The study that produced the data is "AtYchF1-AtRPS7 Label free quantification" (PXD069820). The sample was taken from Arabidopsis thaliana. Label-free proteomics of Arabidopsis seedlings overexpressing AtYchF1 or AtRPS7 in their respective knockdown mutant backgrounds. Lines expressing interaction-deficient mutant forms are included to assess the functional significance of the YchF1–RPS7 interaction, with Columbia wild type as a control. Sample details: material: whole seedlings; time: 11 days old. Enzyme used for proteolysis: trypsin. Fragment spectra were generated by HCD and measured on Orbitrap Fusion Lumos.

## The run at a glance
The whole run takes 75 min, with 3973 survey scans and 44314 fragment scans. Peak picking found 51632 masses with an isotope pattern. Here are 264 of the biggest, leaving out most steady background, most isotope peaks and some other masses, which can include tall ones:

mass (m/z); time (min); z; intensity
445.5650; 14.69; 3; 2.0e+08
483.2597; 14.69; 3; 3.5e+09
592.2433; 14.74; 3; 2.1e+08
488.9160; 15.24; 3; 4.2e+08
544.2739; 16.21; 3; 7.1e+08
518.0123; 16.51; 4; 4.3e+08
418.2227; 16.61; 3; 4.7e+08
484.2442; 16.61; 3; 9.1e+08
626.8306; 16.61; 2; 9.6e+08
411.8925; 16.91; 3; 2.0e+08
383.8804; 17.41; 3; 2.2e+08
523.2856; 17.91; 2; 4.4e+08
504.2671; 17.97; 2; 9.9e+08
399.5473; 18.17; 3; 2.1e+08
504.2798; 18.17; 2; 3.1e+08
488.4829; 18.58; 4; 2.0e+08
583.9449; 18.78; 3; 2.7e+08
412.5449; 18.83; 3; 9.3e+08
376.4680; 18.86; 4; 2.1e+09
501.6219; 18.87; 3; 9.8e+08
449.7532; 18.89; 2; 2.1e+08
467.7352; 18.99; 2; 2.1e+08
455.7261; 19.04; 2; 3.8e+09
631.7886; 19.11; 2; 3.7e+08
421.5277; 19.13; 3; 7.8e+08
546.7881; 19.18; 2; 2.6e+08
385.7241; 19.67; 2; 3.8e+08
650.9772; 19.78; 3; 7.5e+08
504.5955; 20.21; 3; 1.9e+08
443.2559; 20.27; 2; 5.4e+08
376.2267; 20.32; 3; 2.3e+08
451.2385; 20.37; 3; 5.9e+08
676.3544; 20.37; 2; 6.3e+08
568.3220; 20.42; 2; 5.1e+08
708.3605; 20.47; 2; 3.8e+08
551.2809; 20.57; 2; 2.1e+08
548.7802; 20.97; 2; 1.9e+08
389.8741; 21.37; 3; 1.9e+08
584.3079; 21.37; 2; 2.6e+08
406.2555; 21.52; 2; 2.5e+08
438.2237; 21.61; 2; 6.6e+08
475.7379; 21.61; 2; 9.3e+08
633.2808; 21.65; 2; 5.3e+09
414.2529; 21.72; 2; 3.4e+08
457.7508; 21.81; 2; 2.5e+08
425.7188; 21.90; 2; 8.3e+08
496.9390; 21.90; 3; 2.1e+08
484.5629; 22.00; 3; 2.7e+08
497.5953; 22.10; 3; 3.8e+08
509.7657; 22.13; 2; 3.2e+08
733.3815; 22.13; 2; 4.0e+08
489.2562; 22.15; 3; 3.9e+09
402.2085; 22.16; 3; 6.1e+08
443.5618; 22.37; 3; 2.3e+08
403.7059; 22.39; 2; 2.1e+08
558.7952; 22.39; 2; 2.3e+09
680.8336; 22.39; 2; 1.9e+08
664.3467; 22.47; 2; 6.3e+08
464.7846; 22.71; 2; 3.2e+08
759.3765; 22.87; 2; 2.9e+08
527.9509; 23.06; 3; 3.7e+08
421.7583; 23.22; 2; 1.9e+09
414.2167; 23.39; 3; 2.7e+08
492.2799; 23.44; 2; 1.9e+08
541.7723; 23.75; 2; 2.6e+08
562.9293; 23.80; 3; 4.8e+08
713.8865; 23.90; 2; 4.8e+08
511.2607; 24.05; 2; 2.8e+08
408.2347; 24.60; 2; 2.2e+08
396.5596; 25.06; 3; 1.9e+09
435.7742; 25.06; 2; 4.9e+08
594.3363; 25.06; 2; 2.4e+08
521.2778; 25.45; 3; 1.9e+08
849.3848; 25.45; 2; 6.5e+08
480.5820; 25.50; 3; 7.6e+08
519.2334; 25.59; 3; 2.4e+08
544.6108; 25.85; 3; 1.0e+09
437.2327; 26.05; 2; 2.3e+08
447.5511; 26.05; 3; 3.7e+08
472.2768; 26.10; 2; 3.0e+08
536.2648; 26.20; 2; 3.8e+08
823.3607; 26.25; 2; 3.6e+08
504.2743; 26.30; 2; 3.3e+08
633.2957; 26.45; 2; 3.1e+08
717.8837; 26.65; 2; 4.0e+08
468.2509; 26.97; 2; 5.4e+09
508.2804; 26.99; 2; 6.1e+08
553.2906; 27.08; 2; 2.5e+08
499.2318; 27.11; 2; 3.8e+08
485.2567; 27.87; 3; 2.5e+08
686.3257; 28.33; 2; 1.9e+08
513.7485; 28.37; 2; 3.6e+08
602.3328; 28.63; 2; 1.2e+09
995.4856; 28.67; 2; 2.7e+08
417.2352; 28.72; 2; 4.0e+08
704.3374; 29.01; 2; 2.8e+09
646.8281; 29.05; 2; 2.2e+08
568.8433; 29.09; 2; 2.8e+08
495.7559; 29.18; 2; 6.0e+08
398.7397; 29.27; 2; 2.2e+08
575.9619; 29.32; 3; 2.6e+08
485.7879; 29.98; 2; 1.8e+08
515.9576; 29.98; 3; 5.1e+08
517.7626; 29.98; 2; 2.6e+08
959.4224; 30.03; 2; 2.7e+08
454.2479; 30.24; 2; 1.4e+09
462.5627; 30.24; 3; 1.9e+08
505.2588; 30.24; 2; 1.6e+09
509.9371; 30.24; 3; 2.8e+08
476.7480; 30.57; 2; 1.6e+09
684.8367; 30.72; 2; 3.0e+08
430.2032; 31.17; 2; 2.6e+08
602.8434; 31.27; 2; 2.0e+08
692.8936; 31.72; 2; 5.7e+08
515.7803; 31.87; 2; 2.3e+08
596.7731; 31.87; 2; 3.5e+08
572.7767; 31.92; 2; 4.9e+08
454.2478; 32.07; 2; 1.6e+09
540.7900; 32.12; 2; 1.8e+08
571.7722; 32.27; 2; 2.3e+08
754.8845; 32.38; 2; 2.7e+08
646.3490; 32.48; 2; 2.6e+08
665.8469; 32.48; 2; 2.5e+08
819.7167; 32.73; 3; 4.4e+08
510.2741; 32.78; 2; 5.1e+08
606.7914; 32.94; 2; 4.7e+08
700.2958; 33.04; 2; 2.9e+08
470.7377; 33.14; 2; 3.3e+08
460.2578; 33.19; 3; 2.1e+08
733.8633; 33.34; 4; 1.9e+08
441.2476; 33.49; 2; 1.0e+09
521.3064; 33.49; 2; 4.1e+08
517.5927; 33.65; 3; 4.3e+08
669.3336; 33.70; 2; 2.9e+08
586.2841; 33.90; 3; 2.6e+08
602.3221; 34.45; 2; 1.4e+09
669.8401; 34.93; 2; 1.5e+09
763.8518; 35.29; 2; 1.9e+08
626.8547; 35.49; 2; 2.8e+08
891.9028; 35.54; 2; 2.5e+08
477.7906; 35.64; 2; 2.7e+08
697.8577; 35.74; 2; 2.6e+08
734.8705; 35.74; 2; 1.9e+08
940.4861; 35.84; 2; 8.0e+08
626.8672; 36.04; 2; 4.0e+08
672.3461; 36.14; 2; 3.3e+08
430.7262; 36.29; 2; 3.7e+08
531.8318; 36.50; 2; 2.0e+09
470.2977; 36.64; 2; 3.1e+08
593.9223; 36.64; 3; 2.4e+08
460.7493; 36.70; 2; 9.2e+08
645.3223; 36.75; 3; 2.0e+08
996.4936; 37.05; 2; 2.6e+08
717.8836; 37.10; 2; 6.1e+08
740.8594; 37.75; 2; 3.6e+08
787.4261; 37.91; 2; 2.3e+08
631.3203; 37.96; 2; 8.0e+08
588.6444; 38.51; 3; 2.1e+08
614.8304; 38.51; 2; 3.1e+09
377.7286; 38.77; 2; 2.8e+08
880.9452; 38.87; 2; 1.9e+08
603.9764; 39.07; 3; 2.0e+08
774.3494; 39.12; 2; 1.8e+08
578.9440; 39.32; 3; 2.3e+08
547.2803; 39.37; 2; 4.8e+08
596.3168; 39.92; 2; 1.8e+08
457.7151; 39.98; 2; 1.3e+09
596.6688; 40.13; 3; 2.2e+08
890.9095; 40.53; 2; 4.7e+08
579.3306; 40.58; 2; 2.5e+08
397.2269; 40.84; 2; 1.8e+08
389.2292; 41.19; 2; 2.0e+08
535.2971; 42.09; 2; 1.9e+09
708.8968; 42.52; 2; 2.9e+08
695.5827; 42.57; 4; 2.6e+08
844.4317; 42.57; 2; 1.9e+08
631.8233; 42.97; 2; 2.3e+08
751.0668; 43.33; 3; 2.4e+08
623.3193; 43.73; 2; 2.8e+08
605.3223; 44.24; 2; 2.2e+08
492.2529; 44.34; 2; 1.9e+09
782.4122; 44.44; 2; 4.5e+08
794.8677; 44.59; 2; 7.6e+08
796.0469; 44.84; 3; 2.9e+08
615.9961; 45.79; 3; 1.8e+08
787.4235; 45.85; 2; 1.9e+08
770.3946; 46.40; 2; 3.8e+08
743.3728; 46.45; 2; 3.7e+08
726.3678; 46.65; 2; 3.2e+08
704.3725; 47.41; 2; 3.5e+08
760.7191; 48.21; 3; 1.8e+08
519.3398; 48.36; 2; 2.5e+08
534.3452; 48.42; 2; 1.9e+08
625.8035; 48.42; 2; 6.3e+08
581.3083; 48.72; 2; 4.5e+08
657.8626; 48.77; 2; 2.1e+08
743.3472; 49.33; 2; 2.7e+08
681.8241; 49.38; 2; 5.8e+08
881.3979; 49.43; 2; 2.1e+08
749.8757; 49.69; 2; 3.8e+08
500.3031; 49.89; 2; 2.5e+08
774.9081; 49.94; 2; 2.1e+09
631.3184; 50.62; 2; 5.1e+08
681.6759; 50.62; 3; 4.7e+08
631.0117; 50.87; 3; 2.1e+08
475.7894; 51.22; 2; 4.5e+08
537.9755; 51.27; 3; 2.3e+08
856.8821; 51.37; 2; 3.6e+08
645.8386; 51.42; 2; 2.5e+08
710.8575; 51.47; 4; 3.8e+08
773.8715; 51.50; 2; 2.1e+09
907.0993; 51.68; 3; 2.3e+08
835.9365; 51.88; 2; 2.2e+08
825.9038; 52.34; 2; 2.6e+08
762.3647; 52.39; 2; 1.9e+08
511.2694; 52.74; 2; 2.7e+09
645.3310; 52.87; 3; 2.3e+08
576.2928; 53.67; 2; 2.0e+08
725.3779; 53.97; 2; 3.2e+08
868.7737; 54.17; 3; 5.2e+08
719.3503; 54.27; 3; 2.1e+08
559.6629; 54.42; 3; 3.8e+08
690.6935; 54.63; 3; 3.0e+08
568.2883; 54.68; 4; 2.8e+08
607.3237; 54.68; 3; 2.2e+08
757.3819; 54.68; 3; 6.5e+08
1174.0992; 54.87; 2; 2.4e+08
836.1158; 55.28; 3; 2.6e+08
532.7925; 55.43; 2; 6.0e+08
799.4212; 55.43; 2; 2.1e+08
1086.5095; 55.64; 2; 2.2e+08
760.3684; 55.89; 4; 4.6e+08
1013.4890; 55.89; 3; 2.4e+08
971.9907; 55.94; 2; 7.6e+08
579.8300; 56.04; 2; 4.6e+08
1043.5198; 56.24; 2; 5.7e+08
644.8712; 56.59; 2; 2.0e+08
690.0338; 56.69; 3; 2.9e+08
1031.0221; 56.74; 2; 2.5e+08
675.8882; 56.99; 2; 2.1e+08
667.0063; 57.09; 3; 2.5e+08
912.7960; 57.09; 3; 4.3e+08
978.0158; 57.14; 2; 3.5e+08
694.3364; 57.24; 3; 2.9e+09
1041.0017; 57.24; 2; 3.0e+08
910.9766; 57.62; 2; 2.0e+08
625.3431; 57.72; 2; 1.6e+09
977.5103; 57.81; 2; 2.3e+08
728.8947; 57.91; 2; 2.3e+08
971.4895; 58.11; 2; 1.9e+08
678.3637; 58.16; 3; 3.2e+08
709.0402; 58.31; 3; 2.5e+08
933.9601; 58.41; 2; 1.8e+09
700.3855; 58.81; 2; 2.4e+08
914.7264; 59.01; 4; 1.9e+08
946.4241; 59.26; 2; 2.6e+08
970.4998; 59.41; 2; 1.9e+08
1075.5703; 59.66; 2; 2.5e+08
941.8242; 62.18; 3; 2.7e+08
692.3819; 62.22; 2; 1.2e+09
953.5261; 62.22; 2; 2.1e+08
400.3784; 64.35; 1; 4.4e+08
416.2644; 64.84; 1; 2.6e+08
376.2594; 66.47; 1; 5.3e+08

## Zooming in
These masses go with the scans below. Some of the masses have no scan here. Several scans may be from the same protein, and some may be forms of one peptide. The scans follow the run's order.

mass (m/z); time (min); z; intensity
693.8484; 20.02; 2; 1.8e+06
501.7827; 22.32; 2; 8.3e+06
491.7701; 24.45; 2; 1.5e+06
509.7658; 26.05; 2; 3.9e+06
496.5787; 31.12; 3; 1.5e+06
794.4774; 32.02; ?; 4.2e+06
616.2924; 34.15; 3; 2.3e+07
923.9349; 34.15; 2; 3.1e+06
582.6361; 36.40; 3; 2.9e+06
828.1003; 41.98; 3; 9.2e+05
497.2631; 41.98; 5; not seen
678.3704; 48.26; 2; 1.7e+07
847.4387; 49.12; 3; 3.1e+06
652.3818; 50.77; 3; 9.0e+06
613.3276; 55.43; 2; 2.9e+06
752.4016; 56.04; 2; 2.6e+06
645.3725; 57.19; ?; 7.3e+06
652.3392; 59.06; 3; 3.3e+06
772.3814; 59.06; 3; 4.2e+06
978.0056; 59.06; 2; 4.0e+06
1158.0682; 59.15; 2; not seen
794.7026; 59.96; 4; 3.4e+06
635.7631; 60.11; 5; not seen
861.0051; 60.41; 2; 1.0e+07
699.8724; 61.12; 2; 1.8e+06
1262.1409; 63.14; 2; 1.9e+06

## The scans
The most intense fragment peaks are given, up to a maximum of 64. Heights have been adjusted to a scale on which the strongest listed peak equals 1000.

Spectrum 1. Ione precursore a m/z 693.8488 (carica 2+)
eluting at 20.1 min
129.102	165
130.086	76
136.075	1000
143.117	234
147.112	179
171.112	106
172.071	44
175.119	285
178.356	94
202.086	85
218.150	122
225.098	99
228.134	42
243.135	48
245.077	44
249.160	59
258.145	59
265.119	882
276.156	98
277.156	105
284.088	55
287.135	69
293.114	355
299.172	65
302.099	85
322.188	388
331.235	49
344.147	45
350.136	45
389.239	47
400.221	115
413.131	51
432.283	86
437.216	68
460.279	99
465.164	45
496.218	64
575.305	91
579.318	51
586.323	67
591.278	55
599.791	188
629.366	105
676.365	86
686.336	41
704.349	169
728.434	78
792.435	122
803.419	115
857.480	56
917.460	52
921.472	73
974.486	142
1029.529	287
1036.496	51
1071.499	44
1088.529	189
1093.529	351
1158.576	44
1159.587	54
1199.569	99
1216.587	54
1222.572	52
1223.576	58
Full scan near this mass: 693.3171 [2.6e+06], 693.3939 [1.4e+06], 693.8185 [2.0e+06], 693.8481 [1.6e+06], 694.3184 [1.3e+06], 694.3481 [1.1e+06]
Assignment: AVQNGNVEDAIEK [99%]
Protein: Protein GID8 homolog (GID8, Q84WK5)
Peaks accounted for:
1093.529	b11-H2O
143.117	a2
1088.529	y10
599.791	y11-H2O^2
147.112	y1
704.349	y6
129.102	y1-H2O
974.486	y9
803.419	y7
171.112	b2
460.279	y4
1199.569	y11-NH3
276.156	y2
575.305	y5
130.086	y1-NH3
299.172	b3
258.145	y2-H2O
1223.576	b12-H2O M+1
1216.587	y11
917.460	y8
1222.572	b12-H2O
389.239	y3
344.147	int. VED
1071.499	y10-NH3
686.336	y6-H2O
Probable second peptide in the scan: YEGDEVNM[Oxidation]TLAK, charge 2, m/z 693.32; its peaks: y2 218.150, b2 293.114, y3 331.235, b3 350.136, y4 432.283, b4 465.164, y5 579.318, y7 792.435, y8 921.472, y9 1036.496

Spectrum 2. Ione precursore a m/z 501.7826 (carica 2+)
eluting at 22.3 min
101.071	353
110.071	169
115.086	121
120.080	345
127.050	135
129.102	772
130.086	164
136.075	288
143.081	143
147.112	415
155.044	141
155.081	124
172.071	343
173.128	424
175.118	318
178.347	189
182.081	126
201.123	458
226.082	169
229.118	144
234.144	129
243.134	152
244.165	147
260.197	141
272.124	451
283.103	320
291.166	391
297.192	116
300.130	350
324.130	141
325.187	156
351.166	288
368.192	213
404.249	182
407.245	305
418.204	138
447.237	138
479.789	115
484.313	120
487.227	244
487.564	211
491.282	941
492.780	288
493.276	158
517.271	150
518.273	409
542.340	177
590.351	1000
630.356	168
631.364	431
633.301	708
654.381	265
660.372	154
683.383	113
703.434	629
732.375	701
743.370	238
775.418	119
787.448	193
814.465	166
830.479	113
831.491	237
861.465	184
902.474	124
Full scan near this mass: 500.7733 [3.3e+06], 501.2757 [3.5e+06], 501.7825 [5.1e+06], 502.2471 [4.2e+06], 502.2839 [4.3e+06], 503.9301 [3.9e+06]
Assignment: GNQLVSLGSK [99%]
Protein: Glutathione S-transferase F7 (GSTF7, Q9SRY5)
Peaks accounted for:
590.351	y6
491.282	y5
129.102	y1-H2O
703.434	y7
147.112	y1
291.166	y3
101.071	Q immonium
300.130	b3
172.071	b2
283.103	b3-NH3
407.245	y8-H2O^2
492.780	p-H2O^2
831.491	y8
404.249	y4
814.465	y8-NH3
130.086	y1-NH3
155.044	b2-NH3
234.144	y2

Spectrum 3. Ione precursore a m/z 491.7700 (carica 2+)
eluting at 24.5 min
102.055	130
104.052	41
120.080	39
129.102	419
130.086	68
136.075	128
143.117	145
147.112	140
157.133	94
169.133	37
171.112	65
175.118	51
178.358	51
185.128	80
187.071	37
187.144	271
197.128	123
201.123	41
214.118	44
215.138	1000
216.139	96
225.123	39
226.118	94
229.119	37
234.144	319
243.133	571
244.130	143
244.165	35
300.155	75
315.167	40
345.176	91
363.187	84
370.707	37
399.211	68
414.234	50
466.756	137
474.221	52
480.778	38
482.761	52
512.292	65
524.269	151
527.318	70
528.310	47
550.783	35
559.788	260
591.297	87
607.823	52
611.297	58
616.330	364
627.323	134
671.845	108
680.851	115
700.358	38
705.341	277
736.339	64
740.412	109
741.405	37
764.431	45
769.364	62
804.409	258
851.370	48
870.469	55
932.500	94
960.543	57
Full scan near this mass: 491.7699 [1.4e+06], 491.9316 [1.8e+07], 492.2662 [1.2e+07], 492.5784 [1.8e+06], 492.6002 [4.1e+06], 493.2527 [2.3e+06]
Assignment: ELLDLSHR [98%]
Protein: Protein GID8 homolog (GID8, Q84WK5)
Peaks accounted for:
215.138	a2
243.133	b2
627.323	y5
102.055	a1
740.412	y6
399.211	y3
512.292	y4
482.761	p-H2O^2
175.118	y1
225.123	b2-H2O
370.707	y6^2
Probable second peptide in the scan: LELADKVNVEESK, charge 3, m/z 491.93; its peaks: y1 147.112, y2 234.144, y3 363.187, y5 591.297, y6 705.341, y7 804.409

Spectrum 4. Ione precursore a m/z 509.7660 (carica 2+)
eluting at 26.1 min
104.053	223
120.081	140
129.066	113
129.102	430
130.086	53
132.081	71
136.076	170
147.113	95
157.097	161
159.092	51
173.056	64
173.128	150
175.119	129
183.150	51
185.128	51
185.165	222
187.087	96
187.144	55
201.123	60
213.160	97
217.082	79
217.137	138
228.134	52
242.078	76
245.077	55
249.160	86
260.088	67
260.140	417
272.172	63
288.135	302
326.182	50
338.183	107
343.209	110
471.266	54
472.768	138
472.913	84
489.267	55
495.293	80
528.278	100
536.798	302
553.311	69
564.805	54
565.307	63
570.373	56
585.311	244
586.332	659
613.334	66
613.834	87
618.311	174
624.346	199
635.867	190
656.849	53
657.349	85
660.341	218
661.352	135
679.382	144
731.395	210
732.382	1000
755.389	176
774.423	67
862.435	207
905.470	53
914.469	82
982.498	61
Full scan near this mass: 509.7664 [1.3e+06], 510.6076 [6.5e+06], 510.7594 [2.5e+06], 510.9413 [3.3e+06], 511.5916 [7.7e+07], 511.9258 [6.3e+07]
Assignment: GVMIENIDK [99%]
Protein: Vesicle-associated membrane protein 711 (VAMP711, O49377)
Peaks accounted for:
129.102	a2
260.140	a3
288.135	b3
104.053	M immonium
731.395	y6
862.435	y7
618.311	y5
157.097	b2
147.113	y1
489.267	y4
130.086	y1-NH3
Probable second peptide in the scan: DRPAIAMIADAEKK, charge 3, m/z 510.28; its peaks: b5 553.311, b6 624.346, y6 661.352, b7 755.389, y8 905.470

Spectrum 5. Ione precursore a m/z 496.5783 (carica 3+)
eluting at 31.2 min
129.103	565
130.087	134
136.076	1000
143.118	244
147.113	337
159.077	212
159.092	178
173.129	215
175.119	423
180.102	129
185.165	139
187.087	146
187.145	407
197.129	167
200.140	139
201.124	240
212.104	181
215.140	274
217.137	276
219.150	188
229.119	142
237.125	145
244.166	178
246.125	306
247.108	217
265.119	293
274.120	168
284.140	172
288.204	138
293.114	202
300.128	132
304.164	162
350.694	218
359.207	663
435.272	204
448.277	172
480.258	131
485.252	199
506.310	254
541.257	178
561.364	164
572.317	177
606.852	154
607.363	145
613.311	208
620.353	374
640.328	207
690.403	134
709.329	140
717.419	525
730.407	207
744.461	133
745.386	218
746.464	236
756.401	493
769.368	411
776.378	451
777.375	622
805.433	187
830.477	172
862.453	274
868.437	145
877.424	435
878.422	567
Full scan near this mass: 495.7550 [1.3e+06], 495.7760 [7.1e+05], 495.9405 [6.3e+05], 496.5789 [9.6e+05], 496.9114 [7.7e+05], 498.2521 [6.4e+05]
Assignment: YEVDLVEVC[Carbamidomethyl]HPK [99%]
Protein: F19P19.12 protein (F19P19.12, P93818)
Peaks accounted for:
136.076	Y immonium
129.103	y1-H2O
769.368	y6
147.113	y1
265.119	a2
640.328	y5
293.114	b2
541.257	y4
244.166	y2
868.437	y7
130.087	y1-NH3
Probable second peptide in the scan: ITYQFYR, charge 2, m/z 495.76; its peaks: y1 175.119, b2 215.140, y3 485.252, y4 613.311, y5 776.378, y6 877.424

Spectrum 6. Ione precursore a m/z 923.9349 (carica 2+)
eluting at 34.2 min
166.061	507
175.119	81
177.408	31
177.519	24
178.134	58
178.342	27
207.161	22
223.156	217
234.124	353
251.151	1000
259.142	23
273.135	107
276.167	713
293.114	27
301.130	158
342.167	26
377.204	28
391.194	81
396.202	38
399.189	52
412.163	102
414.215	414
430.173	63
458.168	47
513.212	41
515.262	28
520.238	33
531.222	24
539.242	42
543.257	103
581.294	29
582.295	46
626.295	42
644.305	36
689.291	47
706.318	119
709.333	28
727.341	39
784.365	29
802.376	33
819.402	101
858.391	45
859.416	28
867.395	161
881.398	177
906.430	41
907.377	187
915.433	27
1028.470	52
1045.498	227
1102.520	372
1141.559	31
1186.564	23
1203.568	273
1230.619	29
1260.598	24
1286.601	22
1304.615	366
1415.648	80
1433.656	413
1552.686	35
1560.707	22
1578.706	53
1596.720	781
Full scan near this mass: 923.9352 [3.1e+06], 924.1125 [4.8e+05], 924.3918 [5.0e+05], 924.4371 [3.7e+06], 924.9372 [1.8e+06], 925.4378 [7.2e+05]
Assignment: IHYETTGPEIWEDTR [99%]
Protein: Cysteine synthase, chloroplastic/chromoplastic (OASB, P47999)
Peaks accounted for:
251.151	b2
1596.720	y13
276.167	y2
414.215	b3
1433.656	y12
1102.520	y9
1304.615	y11
1203.568	y10
1045.498	y8
223.156	a2
867.395	y14^2
301.130	int. HY
706.318	y5
273.135	int. HY-CO
543.257	b4
412.163	int. HYE-H2O
819.402	y6
175.119	y1
391.194	y3
1415.648	y12-H2O
430.173	int. HYE
1578.706	y13-H2O
1028.470	b9
689.291	y5-NH3
858.391	y14-H2O^2
626.295	b5-H2O
727.341	b6-H2O
396.202	b3-H2O
644.305	b5
802.376	b7
520.238	y4
1141.559	b10
784.365	b7-H2O
515.262	a4
293.114	int. YE
531.222	int. HYET
259.142	y2-NH3
1286.601	y11-H2O

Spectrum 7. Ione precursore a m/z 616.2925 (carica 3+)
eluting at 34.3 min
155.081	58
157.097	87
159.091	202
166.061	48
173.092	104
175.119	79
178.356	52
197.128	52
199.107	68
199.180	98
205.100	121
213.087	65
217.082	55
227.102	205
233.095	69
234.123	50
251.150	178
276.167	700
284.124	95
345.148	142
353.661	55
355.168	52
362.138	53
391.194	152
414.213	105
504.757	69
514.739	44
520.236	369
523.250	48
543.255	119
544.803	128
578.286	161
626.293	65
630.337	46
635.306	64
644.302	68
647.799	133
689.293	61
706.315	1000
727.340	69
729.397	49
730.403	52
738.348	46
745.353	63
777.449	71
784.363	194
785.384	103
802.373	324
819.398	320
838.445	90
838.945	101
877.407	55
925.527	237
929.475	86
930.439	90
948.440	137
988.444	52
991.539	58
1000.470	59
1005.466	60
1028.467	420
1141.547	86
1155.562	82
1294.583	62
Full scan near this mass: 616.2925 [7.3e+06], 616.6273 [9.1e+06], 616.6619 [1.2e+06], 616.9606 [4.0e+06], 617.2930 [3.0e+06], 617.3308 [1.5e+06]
Same neutral mass as scan 6, in a different charge state and at about the same time. Recurring here: scan 6's b9, b10, y1, y2, y3, y4, y5 and y6.
Assignment: IHYETTGPEIWEDTR [99%]
Protein: Cysteine synthase, chloroplastic/chromoplastic (OASB, P47999)
Peaks accounted for:
706.315	y5
276.167	y2
1028.467	b9
520.236	y4
802.373	b7
819.398	y6
227.102	int. PE
159.091	W immonium
784.363	b7-H2O
251.150	b2
391.194	y3
345.148	y5-NH3^2
948.440	y7
543.255	b4
414.213	b3
284.124	int. GPE
930.439	y7-H2O
1141.547	b10
175.119	y1
727.340	b6-H2O
199.107	int. PE-CO
644.302	b5
626.293	b5-H2O
745.353	b6
689.293	y5-NH3
1000.470	a9
155.081	int. GP
217.082	int. DT
353.661	y5^2
523.250	y8^2
514.739	b9^2

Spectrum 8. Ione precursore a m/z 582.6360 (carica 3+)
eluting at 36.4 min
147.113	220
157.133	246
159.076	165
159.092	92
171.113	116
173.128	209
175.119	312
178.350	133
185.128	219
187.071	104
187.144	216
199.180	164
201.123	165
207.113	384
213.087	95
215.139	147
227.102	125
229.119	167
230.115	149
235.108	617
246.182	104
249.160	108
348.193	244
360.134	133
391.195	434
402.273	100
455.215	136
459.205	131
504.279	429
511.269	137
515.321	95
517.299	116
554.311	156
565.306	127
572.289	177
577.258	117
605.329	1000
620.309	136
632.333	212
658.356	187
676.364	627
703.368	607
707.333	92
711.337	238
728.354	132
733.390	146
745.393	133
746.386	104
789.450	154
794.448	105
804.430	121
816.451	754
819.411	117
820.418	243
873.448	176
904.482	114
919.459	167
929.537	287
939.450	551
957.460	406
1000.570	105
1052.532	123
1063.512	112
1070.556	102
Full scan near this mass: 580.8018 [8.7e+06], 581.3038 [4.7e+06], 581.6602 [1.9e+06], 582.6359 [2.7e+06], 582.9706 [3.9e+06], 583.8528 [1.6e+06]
Assignment: ESGTKPEIDLATITDR [90%]
Protein: Protein GID8 homolog (GID8, Q84WK5)
Peaks accounted for:
605.329	y5
676.364	y6
939.450	b9-H2O
391.195	y3
504.279	y4
957.460	b9
175.119	y1
711.337	b7-H2O
658.356	y6-H2O
873.448	p^2
789.450	y7
455.215	int. PEID
1052.532	b10-H2O
904.482	y8
1070.556	b10

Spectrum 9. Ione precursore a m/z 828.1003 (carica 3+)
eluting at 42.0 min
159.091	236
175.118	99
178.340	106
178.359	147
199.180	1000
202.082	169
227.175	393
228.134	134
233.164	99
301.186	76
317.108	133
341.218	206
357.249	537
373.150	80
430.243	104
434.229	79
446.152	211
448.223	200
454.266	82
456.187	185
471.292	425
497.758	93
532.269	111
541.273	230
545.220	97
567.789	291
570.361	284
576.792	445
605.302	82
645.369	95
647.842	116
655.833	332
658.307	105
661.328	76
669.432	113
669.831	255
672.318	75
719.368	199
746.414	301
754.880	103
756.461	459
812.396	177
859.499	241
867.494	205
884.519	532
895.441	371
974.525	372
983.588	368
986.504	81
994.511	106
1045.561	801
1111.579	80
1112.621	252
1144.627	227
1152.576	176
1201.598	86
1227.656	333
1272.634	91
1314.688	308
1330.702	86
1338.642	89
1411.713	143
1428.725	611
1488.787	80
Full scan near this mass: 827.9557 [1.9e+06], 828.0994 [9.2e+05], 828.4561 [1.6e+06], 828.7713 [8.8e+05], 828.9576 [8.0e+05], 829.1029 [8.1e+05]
Assignment: LFDERPHVSAWVADITSRPSAK [99%]
Protein: Glutathione S-transferase F7 (GSTF7, Q9SRY5)
Peaks accounted for:
1045.561	y10
576.792	b10^2
974.525	y9
895.441	b7
746.414	y7
567.789	b10-H2O^2
669.831	b11^2
859.499	y8
159.091	W immonium
541.273	b9^2
1144.627	y11
448.223	b7^2
719.368	b12^2
812.396	b14^2
1152.576	b10
532.269	b9-H2O^2
994.511	b8
754.880	b13^2
233.164	a2
645.369	y6
497.758	b8^2
1330.702	y12
1488.787	y14
661.328	b5
Probable second peptide in the scan: IINSDEVQSVVNPIK, charge 2, m/z 827.96; its peaks: b2 227.175, b3 341.218, y3 357.249, y4 471.292, y5 570.361, y6 669.432, b6 672.318, y7 756.461, y8 884.519, y9 983.588, y10 1112.621, y11 1227.656, y12 1314.688, y13 1428.725

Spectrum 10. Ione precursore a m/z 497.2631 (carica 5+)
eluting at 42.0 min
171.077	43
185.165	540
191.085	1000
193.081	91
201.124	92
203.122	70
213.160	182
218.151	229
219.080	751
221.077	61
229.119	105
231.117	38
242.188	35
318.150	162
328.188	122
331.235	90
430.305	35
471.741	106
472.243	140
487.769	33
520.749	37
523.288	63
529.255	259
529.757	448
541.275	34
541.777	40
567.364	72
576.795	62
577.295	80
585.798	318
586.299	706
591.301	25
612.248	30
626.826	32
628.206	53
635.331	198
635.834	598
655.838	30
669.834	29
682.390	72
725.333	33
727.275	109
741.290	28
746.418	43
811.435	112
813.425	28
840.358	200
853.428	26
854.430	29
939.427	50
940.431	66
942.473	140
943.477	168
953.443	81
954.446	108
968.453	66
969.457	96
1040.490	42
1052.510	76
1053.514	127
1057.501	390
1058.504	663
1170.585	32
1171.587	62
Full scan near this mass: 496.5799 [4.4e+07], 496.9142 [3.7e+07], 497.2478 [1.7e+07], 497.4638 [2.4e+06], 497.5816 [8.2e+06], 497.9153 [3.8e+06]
The same neutral mass as scan 9, in a different charge state and at about the same time. Recurring here: scan 9's b9^2, b10^2, b11^2 and y7.
Assignment: LFDERPHVSAWVADITSRPSAK [90%]
Protein: Glutathione S-transferase F7 (GSTF7, Q9SRY5)
Peaks accounted for:
218.151	y2
201.124	y2-NH3
577.295	b10^2 M+1
523.288	y10^2
576.795	b10^2
746.418	y7
541.777	b9^2 M+1
541.275	b9^2
487.769	y9^2
669.834	b11^2
Probable second peptide in the scan: SMVIDMEDHVLKA, charge 3, m/z 496.58; its peaks: b2 219.080, b3 318.150, y3 331.235, y4 430.305, y5 567.364, y6 682.390, y7 811.435, y8 942.473, y9 1057.501, y10 1170.585

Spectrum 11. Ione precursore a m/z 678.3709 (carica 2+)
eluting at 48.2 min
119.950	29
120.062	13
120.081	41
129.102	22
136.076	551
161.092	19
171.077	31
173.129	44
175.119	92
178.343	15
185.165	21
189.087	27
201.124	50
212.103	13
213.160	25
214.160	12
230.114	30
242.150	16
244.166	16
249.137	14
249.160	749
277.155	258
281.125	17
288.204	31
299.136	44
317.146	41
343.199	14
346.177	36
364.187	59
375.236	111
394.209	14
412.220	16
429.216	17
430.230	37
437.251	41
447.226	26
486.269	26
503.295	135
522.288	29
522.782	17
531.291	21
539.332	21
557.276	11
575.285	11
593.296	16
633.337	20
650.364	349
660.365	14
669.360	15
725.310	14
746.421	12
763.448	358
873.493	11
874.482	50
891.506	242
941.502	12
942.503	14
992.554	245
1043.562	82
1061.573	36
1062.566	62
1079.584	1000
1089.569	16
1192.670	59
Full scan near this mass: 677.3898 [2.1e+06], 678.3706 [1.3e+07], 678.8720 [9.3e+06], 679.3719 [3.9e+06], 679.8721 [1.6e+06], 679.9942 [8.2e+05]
Assignment: YLSTQLFQSIR [99%]
Protein: Cysteine synthase, chloroplastic/chromoplastic (OASB, P47999)
Peaks accounted for:
1079.584	y9
249.160	a2
136.076	Y immonium
763.448	y6
650.364	y5
277.155	b2
992.554	y8
891.506	y7
503.295	y4
375.236	y3
175.119	y1
1062.566	y9-NH3
364.187	b3
1192.670	y10
874.482	y7-NH3
201.124	int. LS
299.136	int. STQ-H2O
173.129	int. LS-CO
317.146	int. STQ
120.081	F immonium
437.251	y7-H2O^2
430.230	int. LSTQ
1061.573	y9-H2O
346.177	b3-H2O
288.204	y2
171.077	int. ST-H2O
230.114	int. TQ
189.087	int. ST
486.269	y4-NH3
447.226	b4-H2O
531.291	y9-H2O^2
633.337	y5-NH3
161.092	int. ST-CO
242.150	int. QL
593.296	b5
669.360	p-H2O^2
343.199	int. TQL
212.103	int. TQ-H2O
746.421	y6-NH3
575.285	b5-H2O
873.493	y7-H2O

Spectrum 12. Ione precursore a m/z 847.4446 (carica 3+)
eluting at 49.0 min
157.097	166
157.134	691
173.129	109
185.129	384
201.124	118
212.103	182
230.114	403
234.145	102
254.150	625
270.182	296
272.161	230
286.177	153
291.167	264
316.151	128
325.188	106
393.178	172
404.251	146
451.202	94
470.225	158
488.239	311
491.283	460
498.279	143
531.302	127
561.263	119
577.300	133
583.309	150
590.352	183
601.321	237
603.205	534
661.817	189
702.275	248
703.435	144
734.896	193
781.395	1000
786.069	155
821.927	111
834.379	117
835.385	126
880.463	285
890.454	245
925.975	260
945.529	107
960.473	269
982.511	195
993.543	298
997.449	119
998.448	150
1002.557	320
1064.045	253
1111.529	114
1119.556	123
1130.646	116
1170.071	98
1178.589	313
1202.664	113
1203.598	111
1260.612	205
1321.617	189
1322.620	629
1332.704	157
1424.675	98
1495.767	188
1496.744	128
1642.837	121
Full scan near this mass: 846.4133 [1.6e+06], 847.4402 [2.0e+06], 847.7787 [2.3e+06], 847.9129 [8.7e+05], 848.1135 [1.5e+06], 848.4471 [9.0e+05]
Relative to scan 2, the neutral mass is about 1537.76 Da heavier. Recurring here: scan 2's y2, y3, y4, y5, y6 and y7.
Assignment: AITQYIAHFYSDKGNQLVSLGSK [99%]
Protein: Glutathione S-transferase F7 (GSTF7, Q9SRY5)
Peaks accounted for:
157.134	a2
491.283	y5
185.129	b2
1002.557	y10
1178.589	y21^2
880.463	b8-H2O
291.167	y3
925.975	y17^2
1064.045	y19^2
890.454	y16^2
982.511	y18^2
1495.767	y14
590.352	y6
393.178	int. TQY
1332.704	y13
786.069	y21^3
286.177	b3
404.251	y4
703.435	y7
577.300	b5
1119.556	y20-NH3^2
1642.837	y15
1130.646	y11
821.927	y15^2
945.529	y9
234.145	y2
1170.071	y21-NH3^2
Probable second peptide in the scan: GTLVPNLYC[Carbamidomethyl]IGDANGK, charge 2, m/z 846.43; its peaks: b3 272.161, y6 561.263, y8 834.379, y12 1321.617

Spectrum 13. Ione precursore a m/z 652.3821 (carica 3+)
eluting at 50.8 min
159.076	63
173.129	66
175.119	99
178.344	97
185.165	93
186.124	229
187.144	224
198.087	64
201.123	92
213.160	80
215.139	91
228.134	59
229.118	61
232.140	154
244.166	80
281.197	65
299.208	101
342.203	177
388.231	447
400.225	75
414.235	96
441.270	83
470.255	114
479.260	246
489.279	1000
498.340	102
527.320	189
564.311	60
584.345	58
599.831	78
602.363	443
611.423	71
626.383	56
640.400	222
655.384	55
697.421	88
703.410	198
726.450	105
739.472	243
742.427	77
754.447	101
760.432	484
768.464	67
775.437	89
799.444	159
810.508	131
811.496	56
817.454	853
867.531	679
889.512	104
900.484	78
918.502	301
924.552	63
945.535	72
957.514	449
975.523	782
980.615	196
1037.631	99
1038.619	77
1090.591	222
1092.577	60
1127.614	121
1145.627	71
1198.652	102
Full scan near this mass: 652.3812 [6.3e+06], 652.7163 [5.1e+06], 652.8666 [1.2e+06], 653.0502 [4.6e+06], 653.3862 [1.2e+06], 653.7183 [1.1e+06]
Assignment: GKIDILVAGIGTGGTITGVGR [99%]
Protein: Cysteine synthase, chloroplastic/chromoplastic (OASB, P47999)
Peaks accounted for:
489.279	y5
817.454	y9
975.523	y11
867.531	b9
760.432	y8
957.514	y11-H2O
388.231	y4
602.363	y6
918.502	y10
479.260	y11-H2O^2
739.472	b7
186.124	b2
187.144	int. TI-CO
640.400	b6
703.410	y7
980.615	b10
527.320	b5
342.203	int. IDI
799.444	y9-H2O
232.140	y2
810.508	b8
1127.614	y13-H2O
1198.652	y14-H2O
299.208	b3
1037.631	b11
175.119	y1
414.235	b4
185.165	int. LV-CO
201.123	int. ID-CO
215.139	int. TI
441.270	int. DILV
213.160	int. LV
900.484	y10-H2O
599.831	y14-H2O^2
742.427	y8-H2O
400.225	y9-H2O^2
1145.627	y13
281.197	b3-H2O
159.076	int. GT
229.118	int. ID
564.311	y13-H2O^2
228.134	int. VAG

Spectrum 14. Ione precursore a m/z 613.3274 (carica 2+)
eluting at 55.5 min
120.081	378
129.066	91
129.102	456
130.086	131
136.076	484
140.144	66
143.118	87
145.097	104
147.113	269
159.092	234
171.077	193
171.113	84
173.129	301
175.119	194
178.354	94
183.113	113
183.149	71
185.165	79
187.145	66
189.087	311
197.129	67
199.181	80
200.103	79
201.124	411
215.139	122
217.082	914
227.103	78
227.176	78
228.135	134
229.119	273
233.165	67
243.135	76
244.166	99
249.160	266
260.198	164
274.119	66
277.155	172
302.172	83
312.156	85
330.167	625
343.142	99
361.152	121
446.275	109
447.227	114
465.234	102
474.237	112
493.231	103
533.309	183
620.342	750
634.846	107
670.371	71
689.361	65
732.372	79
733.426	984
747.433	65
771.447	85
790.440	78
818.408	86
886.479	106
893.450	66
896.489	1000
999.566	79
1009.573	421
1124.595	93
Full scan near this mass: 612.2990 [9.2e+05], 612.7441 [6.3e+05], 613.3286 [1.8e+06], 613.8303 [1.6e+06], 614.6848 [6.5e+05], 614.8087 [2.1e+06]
Assignment: TDLYISSWLK [99%]
Protein: F19P19.12 protein (F19P19.12, P93818)
Peaks accounted for:
896.489	y7
733.426	y6
217.082	b2
620.342	y5
330.167	b3
136.076	Y immonium
129.102	y1-H2O
1009.573	y8
201.124	int. IS
189.087	a2
173.129	int. IS-CO
229.119	int. DL
147.113	y1
249.160	int. LY-CO
159.092	W immonium
533.309	y4
277.155	int. LY
260.198	y2
130.086	y1-NH3
361.152	int. SSW
183.113	int. IS-H2O
474.237	int. ISSW
446.275	y3
493.231	b4
465.234	a4
343.142	int. SSW-H2O
1124.595	y9
312.156	b3-H2O
302.172	a3
274.119	int. SW

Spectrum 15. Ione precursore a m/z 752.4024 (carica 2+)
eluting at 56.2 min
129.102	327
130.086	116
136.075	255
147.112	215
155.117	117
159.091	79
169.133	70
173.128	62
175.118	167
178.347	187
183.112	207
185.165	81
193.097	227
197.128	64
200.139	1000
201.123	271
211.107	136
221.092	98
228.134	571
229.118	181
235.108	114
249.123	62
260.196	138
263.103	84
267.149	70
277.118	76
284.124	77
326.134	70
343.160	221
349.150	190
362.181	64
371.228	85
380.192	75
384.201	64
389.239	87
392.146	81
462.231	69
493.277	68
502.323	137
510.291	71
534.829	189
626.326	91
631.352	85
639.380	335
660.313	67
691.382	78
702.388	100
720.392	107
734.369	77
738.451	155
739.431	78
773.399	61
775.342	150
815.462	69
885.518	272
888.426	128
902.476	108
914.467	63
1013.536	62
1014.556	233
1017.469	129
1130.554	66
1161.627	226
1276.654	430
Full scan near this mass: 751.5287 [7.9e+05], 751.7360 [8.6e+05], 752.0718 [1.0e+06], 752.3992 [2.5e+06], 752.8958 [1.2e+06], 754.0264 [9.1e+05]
Assignment: NLDFEFVHIELK [90%]
Protein: Glutathione S-transferase F7 (GSTF7, Q9SRY5)
Peaks accounted for:
200.139	a2
228.134	b2
1276.654	y10
639.380	y5
129.102	y1-H2O
885.518	y7
201.123	int. LD-CO
1014.556	y8
1161.627	y9
343.160	b3
147.112	y1
229.118	int. LD
738.451	y6
260.196	y2
502.323	y4
211.107	b2-NH3
130.086	y1-NH3
235.108	int. DF-CO
389.239	y3
371.228	y3-H2O
263.103	int. DF
392.146	int. DFE
277.118	int. FE
380.192	int. HIE
326.134	b3-NH3
493.277	int. HIEL
362.181	int. HIE-H2O
384.201	int. FVH
249.123	int. FE-CO

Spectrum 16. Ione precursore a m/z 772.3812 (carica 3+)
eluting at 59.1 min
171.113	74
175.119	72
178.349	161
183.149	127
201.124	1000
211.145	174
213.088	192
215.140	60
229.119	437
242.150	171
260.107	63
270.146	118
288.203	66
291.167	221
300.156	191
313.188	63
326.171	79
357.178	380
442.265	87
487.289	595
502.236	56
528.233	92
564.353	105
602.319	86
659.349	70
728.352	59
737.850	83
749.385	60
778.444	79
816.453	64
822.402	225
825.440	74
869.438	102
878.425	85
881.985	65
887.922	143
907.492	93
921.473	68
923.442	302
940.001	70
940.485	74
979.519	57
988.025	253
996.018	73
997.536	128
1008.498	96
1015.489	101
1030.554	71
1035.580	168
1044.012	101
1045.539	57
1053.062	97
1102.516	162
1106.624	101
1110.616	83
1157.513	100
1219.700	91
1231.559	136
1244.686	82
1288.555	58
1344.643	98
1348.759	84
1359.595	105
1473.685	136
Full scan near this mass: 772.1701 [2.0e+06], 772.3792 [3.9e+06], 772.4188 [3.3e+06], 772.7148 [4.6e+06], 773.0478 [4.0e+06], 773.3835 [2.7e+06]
Assignment: DIAGIAMGIEIESHEFDPVGSK [99%]
Protein: Glutathione S-transferase F7 (GSTF7, Q9SRY5)
Peaks accounted for:
201.124	a2
487.289	y5
229.119	b2
357.178	b4
923.442	y17^2
822.402	y15^2
291.167	y3
213.088	int. DP
300.156	b3
242.150	int. IAG
1102.516	y10
887.922	y16^2
1473.685	y13
1231.559	y11
1015.489	y9
1044.012	y20^2
1344.643	y12
1008.498	y19^2
602.319	y6
878.425	y8
171.113	int. GI
313.188	int. AGIA
260.107	int. AMG
749.385	y7

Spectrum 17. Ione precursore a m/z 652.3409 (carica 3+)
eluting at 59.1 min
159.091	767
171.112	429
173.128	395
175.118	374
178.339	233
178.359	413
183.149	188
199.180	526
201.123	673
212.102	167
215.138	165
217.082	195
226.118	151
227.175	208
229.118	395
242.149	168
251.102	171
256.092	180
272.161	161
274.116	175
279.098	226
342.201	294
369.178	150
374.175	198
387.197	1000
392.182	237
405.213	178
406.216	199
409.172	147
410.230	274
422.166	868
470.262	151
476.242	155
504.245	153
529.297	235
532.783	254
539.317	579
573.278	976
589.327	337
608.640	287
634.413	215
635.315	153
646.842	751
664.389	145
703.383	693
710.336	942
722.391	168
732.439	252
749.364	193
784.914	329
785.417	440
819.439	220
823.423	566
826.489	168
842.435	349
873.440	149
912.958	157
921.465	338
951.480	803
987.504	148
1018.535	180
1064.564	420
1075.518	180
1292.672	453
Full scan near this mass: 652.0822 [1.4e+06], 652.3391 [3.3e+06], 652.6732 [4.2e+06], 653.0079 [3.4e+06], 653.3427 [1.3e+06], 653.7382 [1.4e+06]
Assignment: LGTDYIDLLQIHWPDR [99%]
Protein: F19P19.12 protein (F19P19.12, P93818)
Peaks accounted for:
387.197	y3
573.278	y4
710.336	y5
951.480	y7
159.091	W immonium
646.842	y10^2
703.383	y11^2
201.123	int. ID-CO
823.423	y6
199.180	int. LL-CO
1292.672	y10
785.417	b13^2 M+1
171.112	b2
1064.564	y8
229.118	int. ID
175.118	y1
842.435	y13^2
921.465	y15^2
589.327	y9^2
784.914	b13^2
342.201	int. IDL
532.783	y8^2
392.182	int. DYI
279.098	int. DY
227.175	int. LL
217.082	int. TD
251.102	int. DY-CO
242.149	int. LQ
272.161	b3
912.958	y15-NH3^2
476.242	y7^2
470.262	int. DLLQ
369.178	b4-H2O
873.440	b8-H2O

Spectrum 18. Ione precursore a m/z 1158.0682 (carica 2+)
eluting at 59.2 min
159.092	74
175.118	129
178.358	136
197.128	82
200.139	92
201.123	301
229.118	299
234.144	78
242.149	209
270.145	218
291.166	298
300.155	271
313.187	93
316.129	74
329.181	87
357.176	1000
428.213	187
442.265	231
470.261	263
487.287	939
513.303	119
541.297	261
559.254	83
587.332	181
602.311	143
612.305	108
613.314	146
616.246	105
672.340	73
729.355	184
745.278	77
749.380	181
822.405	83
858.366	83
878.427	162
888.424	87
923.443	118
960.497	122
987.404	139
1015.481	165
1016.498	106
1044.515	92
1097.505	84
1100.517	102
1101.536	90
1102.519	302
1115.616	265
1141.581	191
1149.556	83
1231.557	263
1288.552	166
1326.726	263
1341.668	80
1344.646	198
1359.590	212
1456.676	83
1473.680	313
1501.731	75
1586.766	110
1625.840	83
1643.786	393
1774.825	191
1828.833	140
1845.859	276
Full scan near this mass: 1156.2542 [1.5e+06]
Same neutral mass as scan 16, at another charge and at about the same time. Shared peaks include scan 16's y8, y9, y10, y11, y12, y13, y15^2 and y17^2.
Assignment: DIAGIAMGIEIESHEFDPVGSK [99%]
Protein: Glutathione S-transferase F7 (GSTF7, Q9SRY5)
Peaks accounted for:
357.176	b4
487.287	y5
1643.786	y15
1473.680	y13
1102.519	y10
201.123	a2
229.118	b2
291.166	y3
1845.859	y17
300.155	b3
470.261	b5
1231.557	y11
541.297	b6
442.265	a5
242.149	int. IAG
1344.646	y12
1774.825	y16
729.355	b8
749.380	y7
1015.481	y9
878.427	y8
602.311	y6
1828.833	b17
513.303	a6
923.443	y17^2
1586.766	y14
313.187	int. AGIA
329.181	a4
1149.556	p-NH3^2
822.405	y15^2
197.128	int. PV
234.144	y2
672.340	b7

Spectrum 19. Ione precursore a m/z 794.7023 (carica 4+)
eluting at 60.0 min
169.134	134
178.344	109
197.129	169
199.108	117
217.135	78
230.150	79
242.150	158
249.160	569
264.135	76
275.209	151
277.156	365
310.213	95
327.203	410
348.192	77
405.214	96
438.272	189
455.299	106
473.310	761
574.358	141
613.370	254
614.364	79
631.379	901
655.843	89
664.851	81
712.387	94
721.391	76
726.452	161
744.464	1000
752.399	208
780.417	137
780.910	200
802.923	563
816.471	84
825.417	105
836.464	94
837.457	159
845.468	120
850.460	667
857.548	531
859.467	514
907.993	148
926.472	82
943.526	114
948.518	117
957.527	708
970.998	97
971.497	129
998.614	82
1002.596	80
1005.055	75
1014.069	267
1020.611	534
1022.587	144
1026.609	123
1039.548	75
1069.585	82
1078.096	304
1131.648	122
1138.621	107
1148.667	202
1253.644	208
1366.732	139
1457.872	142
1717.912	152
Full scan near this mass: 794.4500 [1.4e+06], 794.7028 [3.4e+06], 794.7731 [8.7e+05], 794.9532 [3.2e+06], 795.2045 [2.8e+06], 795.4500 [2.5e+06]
Assignment: YLASDKFTLVDLHTIPVIQYLLGTPTKK with an M+1 precursor [99%]
Protein: Glutathione S-transferase F7 (GSTF7, Q9SRY5)
Peaks accounted for:
744.464	y7
631.379	y6
473.310	y4
957.527	b17^2
850.460	b15-H2O^2
249.160	a2
802.923	b14^2
1020.611	y9
857.548	y8
859.467	b15^2
327.203	int. PTK
277.156	b2
1078.096	b19^2
1014.069	b18^2
613.370	y6-H2O
1253.644	b11
752.399	b13^2
1148.667	y10
438.272	int. PVIQ
197.129	int. PV
726.452	y7-H2O
242.150	int. IQ
1717.912	b15
275.209	y2
907.993	b16^2
1457.872	y13
574.358	y5
1366.732	b12
169.134	int. PV-CO
1131.648	y10-NH3
199.108	int. TP
948.518	b17-H2O^2
1138.621	b10
455.299	y4-H2O
825.417	b7
405.214	int. IQY
310.213	int. IPV
926.472	b8
1069.585	b19-NH3^2
1002.596	y9-H2O
230.150	int. TK
348.192	b3
1005.055	b18-H2O^2
1039.548	b9

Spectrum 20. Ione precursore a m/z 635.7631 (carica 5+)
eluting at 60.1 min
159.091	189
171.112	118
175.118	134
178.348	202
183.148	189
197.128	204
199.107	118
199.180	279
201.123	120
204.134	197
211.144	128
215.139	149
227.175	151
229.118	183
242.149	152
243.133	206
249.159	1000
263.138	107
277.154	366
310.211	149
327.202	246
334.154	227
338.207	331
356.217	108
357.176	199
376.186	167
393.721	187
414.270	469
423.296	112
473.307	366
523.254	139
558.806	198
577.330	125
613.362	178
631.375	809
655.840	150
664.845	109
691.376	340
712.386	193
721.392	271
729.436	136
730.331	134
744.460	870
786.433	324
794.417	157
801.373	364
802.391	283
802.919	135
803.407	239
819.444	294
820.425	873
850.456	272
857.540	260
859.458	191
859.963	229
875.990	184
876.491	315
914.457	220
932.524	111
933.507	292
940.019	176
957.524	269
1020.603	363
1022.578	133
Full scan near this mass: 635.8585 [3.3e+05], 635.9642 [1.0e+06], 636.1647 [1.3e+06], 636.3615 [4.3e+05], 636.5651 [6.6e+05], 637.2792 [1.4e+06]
Assignment: YLASDKFTLVDLHTIPVIQYLLGTPTKK [90%]
Protein: Glutathione S-transferase F7 (GSTF7, Q9SRY5)
Peaks accounted for:
249.159	a2
744.460	y7
631.375	y6
277.154	b2
473.307	y4
1020.603	y9
850.456	b15-H2O^2
957.524	b17^2
857.540	y8
327.202	int. PTK
859.963	b15^2 M+1
357.176	int. GTPT
859.458	b15^2
613.362	y6-H2O
310.211	int. IPV
729.436	y13^2
802.919	b14^2
423.296	int. IPVI

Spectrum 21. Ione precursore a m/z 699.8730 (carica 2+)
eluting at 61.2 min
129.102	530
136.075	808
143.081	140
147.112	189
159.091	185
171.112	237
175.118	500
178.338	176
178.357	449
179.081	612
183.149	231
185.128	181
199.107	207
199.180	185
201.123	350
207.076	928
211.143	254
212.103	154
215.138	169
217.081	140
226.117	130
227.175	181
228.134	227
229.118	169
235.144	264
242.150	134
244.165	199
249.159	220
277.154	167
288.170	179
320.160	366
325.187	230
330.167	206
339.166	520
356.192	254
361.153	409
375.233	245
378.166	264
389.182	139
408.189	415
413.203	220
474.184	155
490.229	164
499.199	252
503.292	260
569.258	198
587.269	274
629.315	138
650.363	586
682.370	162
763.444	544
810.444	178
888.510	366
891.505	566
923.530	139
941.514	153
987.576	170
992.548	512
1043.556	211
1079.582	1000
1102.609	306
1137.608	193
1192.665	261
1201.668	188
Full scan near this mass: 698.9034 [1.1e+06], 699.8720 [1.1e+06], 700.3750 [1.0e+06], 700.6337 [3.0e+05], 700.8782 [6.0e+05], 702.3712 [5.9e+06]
Relative to scan 11, the neutral mass is about 43.00 Da heavier. Recurring here: scan 11's y3, y4, y5, y6, y7, y8, y9 and y10. Moved by the same mass: that scan's b2 to 320.160.
Assignment: [Carbamyl]-YLSTQLFQSIR [90%]
Protein: Cysteine synthase, chloroplastic/chromoplastic (OASB, P47999)
Peaks accounted for:
1079.582	y9
207.076	b1
136.075	Y immonium
179.081	a1
650.363	y5
891.505	y7
763.444	y6
992.548	y8
175.118	y1
320.160	b2
1192.665	y10
503.292	y4
375.233	y3
490.229	b4-H2O
389.182	b3-H2O

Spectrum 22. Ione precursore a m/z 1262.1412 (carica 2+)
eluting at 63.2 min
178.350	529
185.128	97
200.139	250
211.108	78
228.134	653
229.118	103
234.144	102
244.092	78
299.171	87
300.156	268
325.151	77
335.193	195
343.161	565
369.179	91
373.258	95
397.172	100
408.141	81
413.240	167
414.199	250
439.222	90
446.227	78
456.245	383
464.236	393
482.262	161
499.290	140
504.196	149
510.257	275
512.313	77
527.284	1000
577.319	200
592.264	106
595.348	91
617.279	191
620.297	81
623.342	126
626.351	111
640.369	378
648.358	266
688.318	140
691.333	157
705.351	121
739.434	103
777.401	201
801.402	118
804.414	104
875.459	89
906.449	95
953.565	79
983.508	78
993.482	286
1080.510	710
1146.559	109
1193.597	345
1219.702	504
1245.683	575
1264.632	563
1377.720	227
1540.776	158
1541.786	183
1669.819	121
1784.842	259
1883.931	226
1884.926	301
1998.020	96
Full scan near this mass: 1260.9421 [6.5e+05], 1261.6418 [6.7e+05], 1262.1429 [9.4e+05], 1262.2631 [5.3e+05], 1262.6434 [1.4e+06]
Assignment: NLDLAIVDEYIAISSEEAIETSK [99%]
Protein: Cysteine synthase, chloroplastic/chromoplastic (OASB, P47999)
Peaks accounted for:
527.284	b5
1080.510	y10
228.134	b2
343.161	b3
1264.632	y12
464.236	y4
456.245	b4
640.369	b6
1193.597	y11
1884.926	y17 M+1
993.482	y9
510.257	b5-NH3
300.156	int. DLA
648.358	y6
1784.842	y16
200.139	a2
1377.720	y13
1883.931	y17
777.401	y7
577.319	y5
335.193	y3
1541.786	y14 M+1
413.240	int. LDLA
1540.776	y14
499.290	a5
623.342	b6-NH3
1669.819	y15
1146.559	b10
229.118	int. LD
739.434	b7
234.144	y2
185.128	int. LA
906.449	y8
439.222	b4-NH3
408.141	int. DEY
446.227	y4-H2O
211.108	b2-NH3
983.508	b9
325.151	b3-H2O

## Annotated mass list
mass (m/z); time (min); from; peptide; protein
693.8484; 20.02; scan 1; AVQNGNVEDAIEK; GID8
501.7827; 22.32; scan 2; GNQLVSLGSK; GSTF7
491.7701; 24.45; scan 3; ELLDLSHR; GID8
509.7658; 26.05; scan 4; GVMIENIDK; VAMP711
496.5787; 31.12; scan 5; YEVDLVEVC[Carbamidomethyl]HPK; F19P19.12
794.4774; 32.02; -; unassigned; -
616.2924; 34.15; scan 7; IHYETTGPEIWEDTR; OASB
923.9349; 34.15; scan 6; IHYETTGPEIWEDTR; OASB
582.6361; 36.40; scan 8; ESGTKPEIDLATITDR; GID8
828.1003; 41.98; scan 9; LFDERPHVSAWVADITSRPSAK; GSTF7
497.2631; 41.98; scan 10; LFDERPHVSAWVADITSRPSAK; GSTF7
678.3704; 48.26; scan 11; YLSTQLFQSIR; OASB
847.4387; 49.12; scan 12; AITQYIAHFYSDKGNQLVSLGSK; GSTF7
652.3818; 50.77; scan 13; GKIDILVAGIGTGGTITGVGR; OASB
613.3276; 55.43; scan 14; TDLYISSWLK; F19P19.12
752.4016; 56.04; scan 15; NLDFEFVHIELK; GSTF7
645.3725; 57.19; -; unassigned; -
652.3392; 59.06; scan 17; LGTDYIDLLQIHWPDR; F19P19.12
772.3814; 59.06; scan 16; DIAGIAMGIEIESHEFDPVGSK; GSTF7
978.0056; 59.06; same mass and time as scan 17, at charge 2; LGTDYIDLLQIHWPDR; F19P19.12
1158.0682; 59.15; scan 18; DIAGIAMGIEIESHEFDPVGSK; GSTF7
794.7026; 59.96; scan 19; YLASDKFTLVDLHTIPVIQYLLGTPTKK with an M+1 precursor; GSTF7
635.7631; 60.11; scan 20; YLASDKFTLVDLHTIPVIQYLLGTPTKK; GSTF7
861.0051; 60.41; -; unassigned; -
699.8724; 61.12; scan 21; [Carbamyl]-YLSTQLFQSIR; OASB
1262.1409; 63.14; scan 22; NLDLAIVDEYIAISSEEAIETSK; OASB

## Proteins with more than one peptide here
- Scans 1, 3 and 8: 3 peptides of Protein GID8 homolog (GID8, Q84WK5). These scans cover residues 67-82, 88-100 and 177-184 of its 243 residues.
- Scans 2, 9, 10, 12, 15, 16, 18, 19 and 20: 6 peptides of Glutathione S-transferase F7 (GSTF7, Q9SRY5). These scans cover residues 26-37, 70-114 and 157-206 of its 209 residues.
- Scans 5, 14 and 17: 3 peptides of F19P19.12 protein (F19P19.12, P93818). These scans cover residues 161-170, 218-233 and 313-324 of its 453 residues.
- Scans 6, 7, 11, 13, 21 and 22: 4 peptides of Cysteine synthase, chloroplastic/chromoplastic (OASB, P47999). These scans cover residues 226-261, 304-326 and 372-382 of its 392 residues.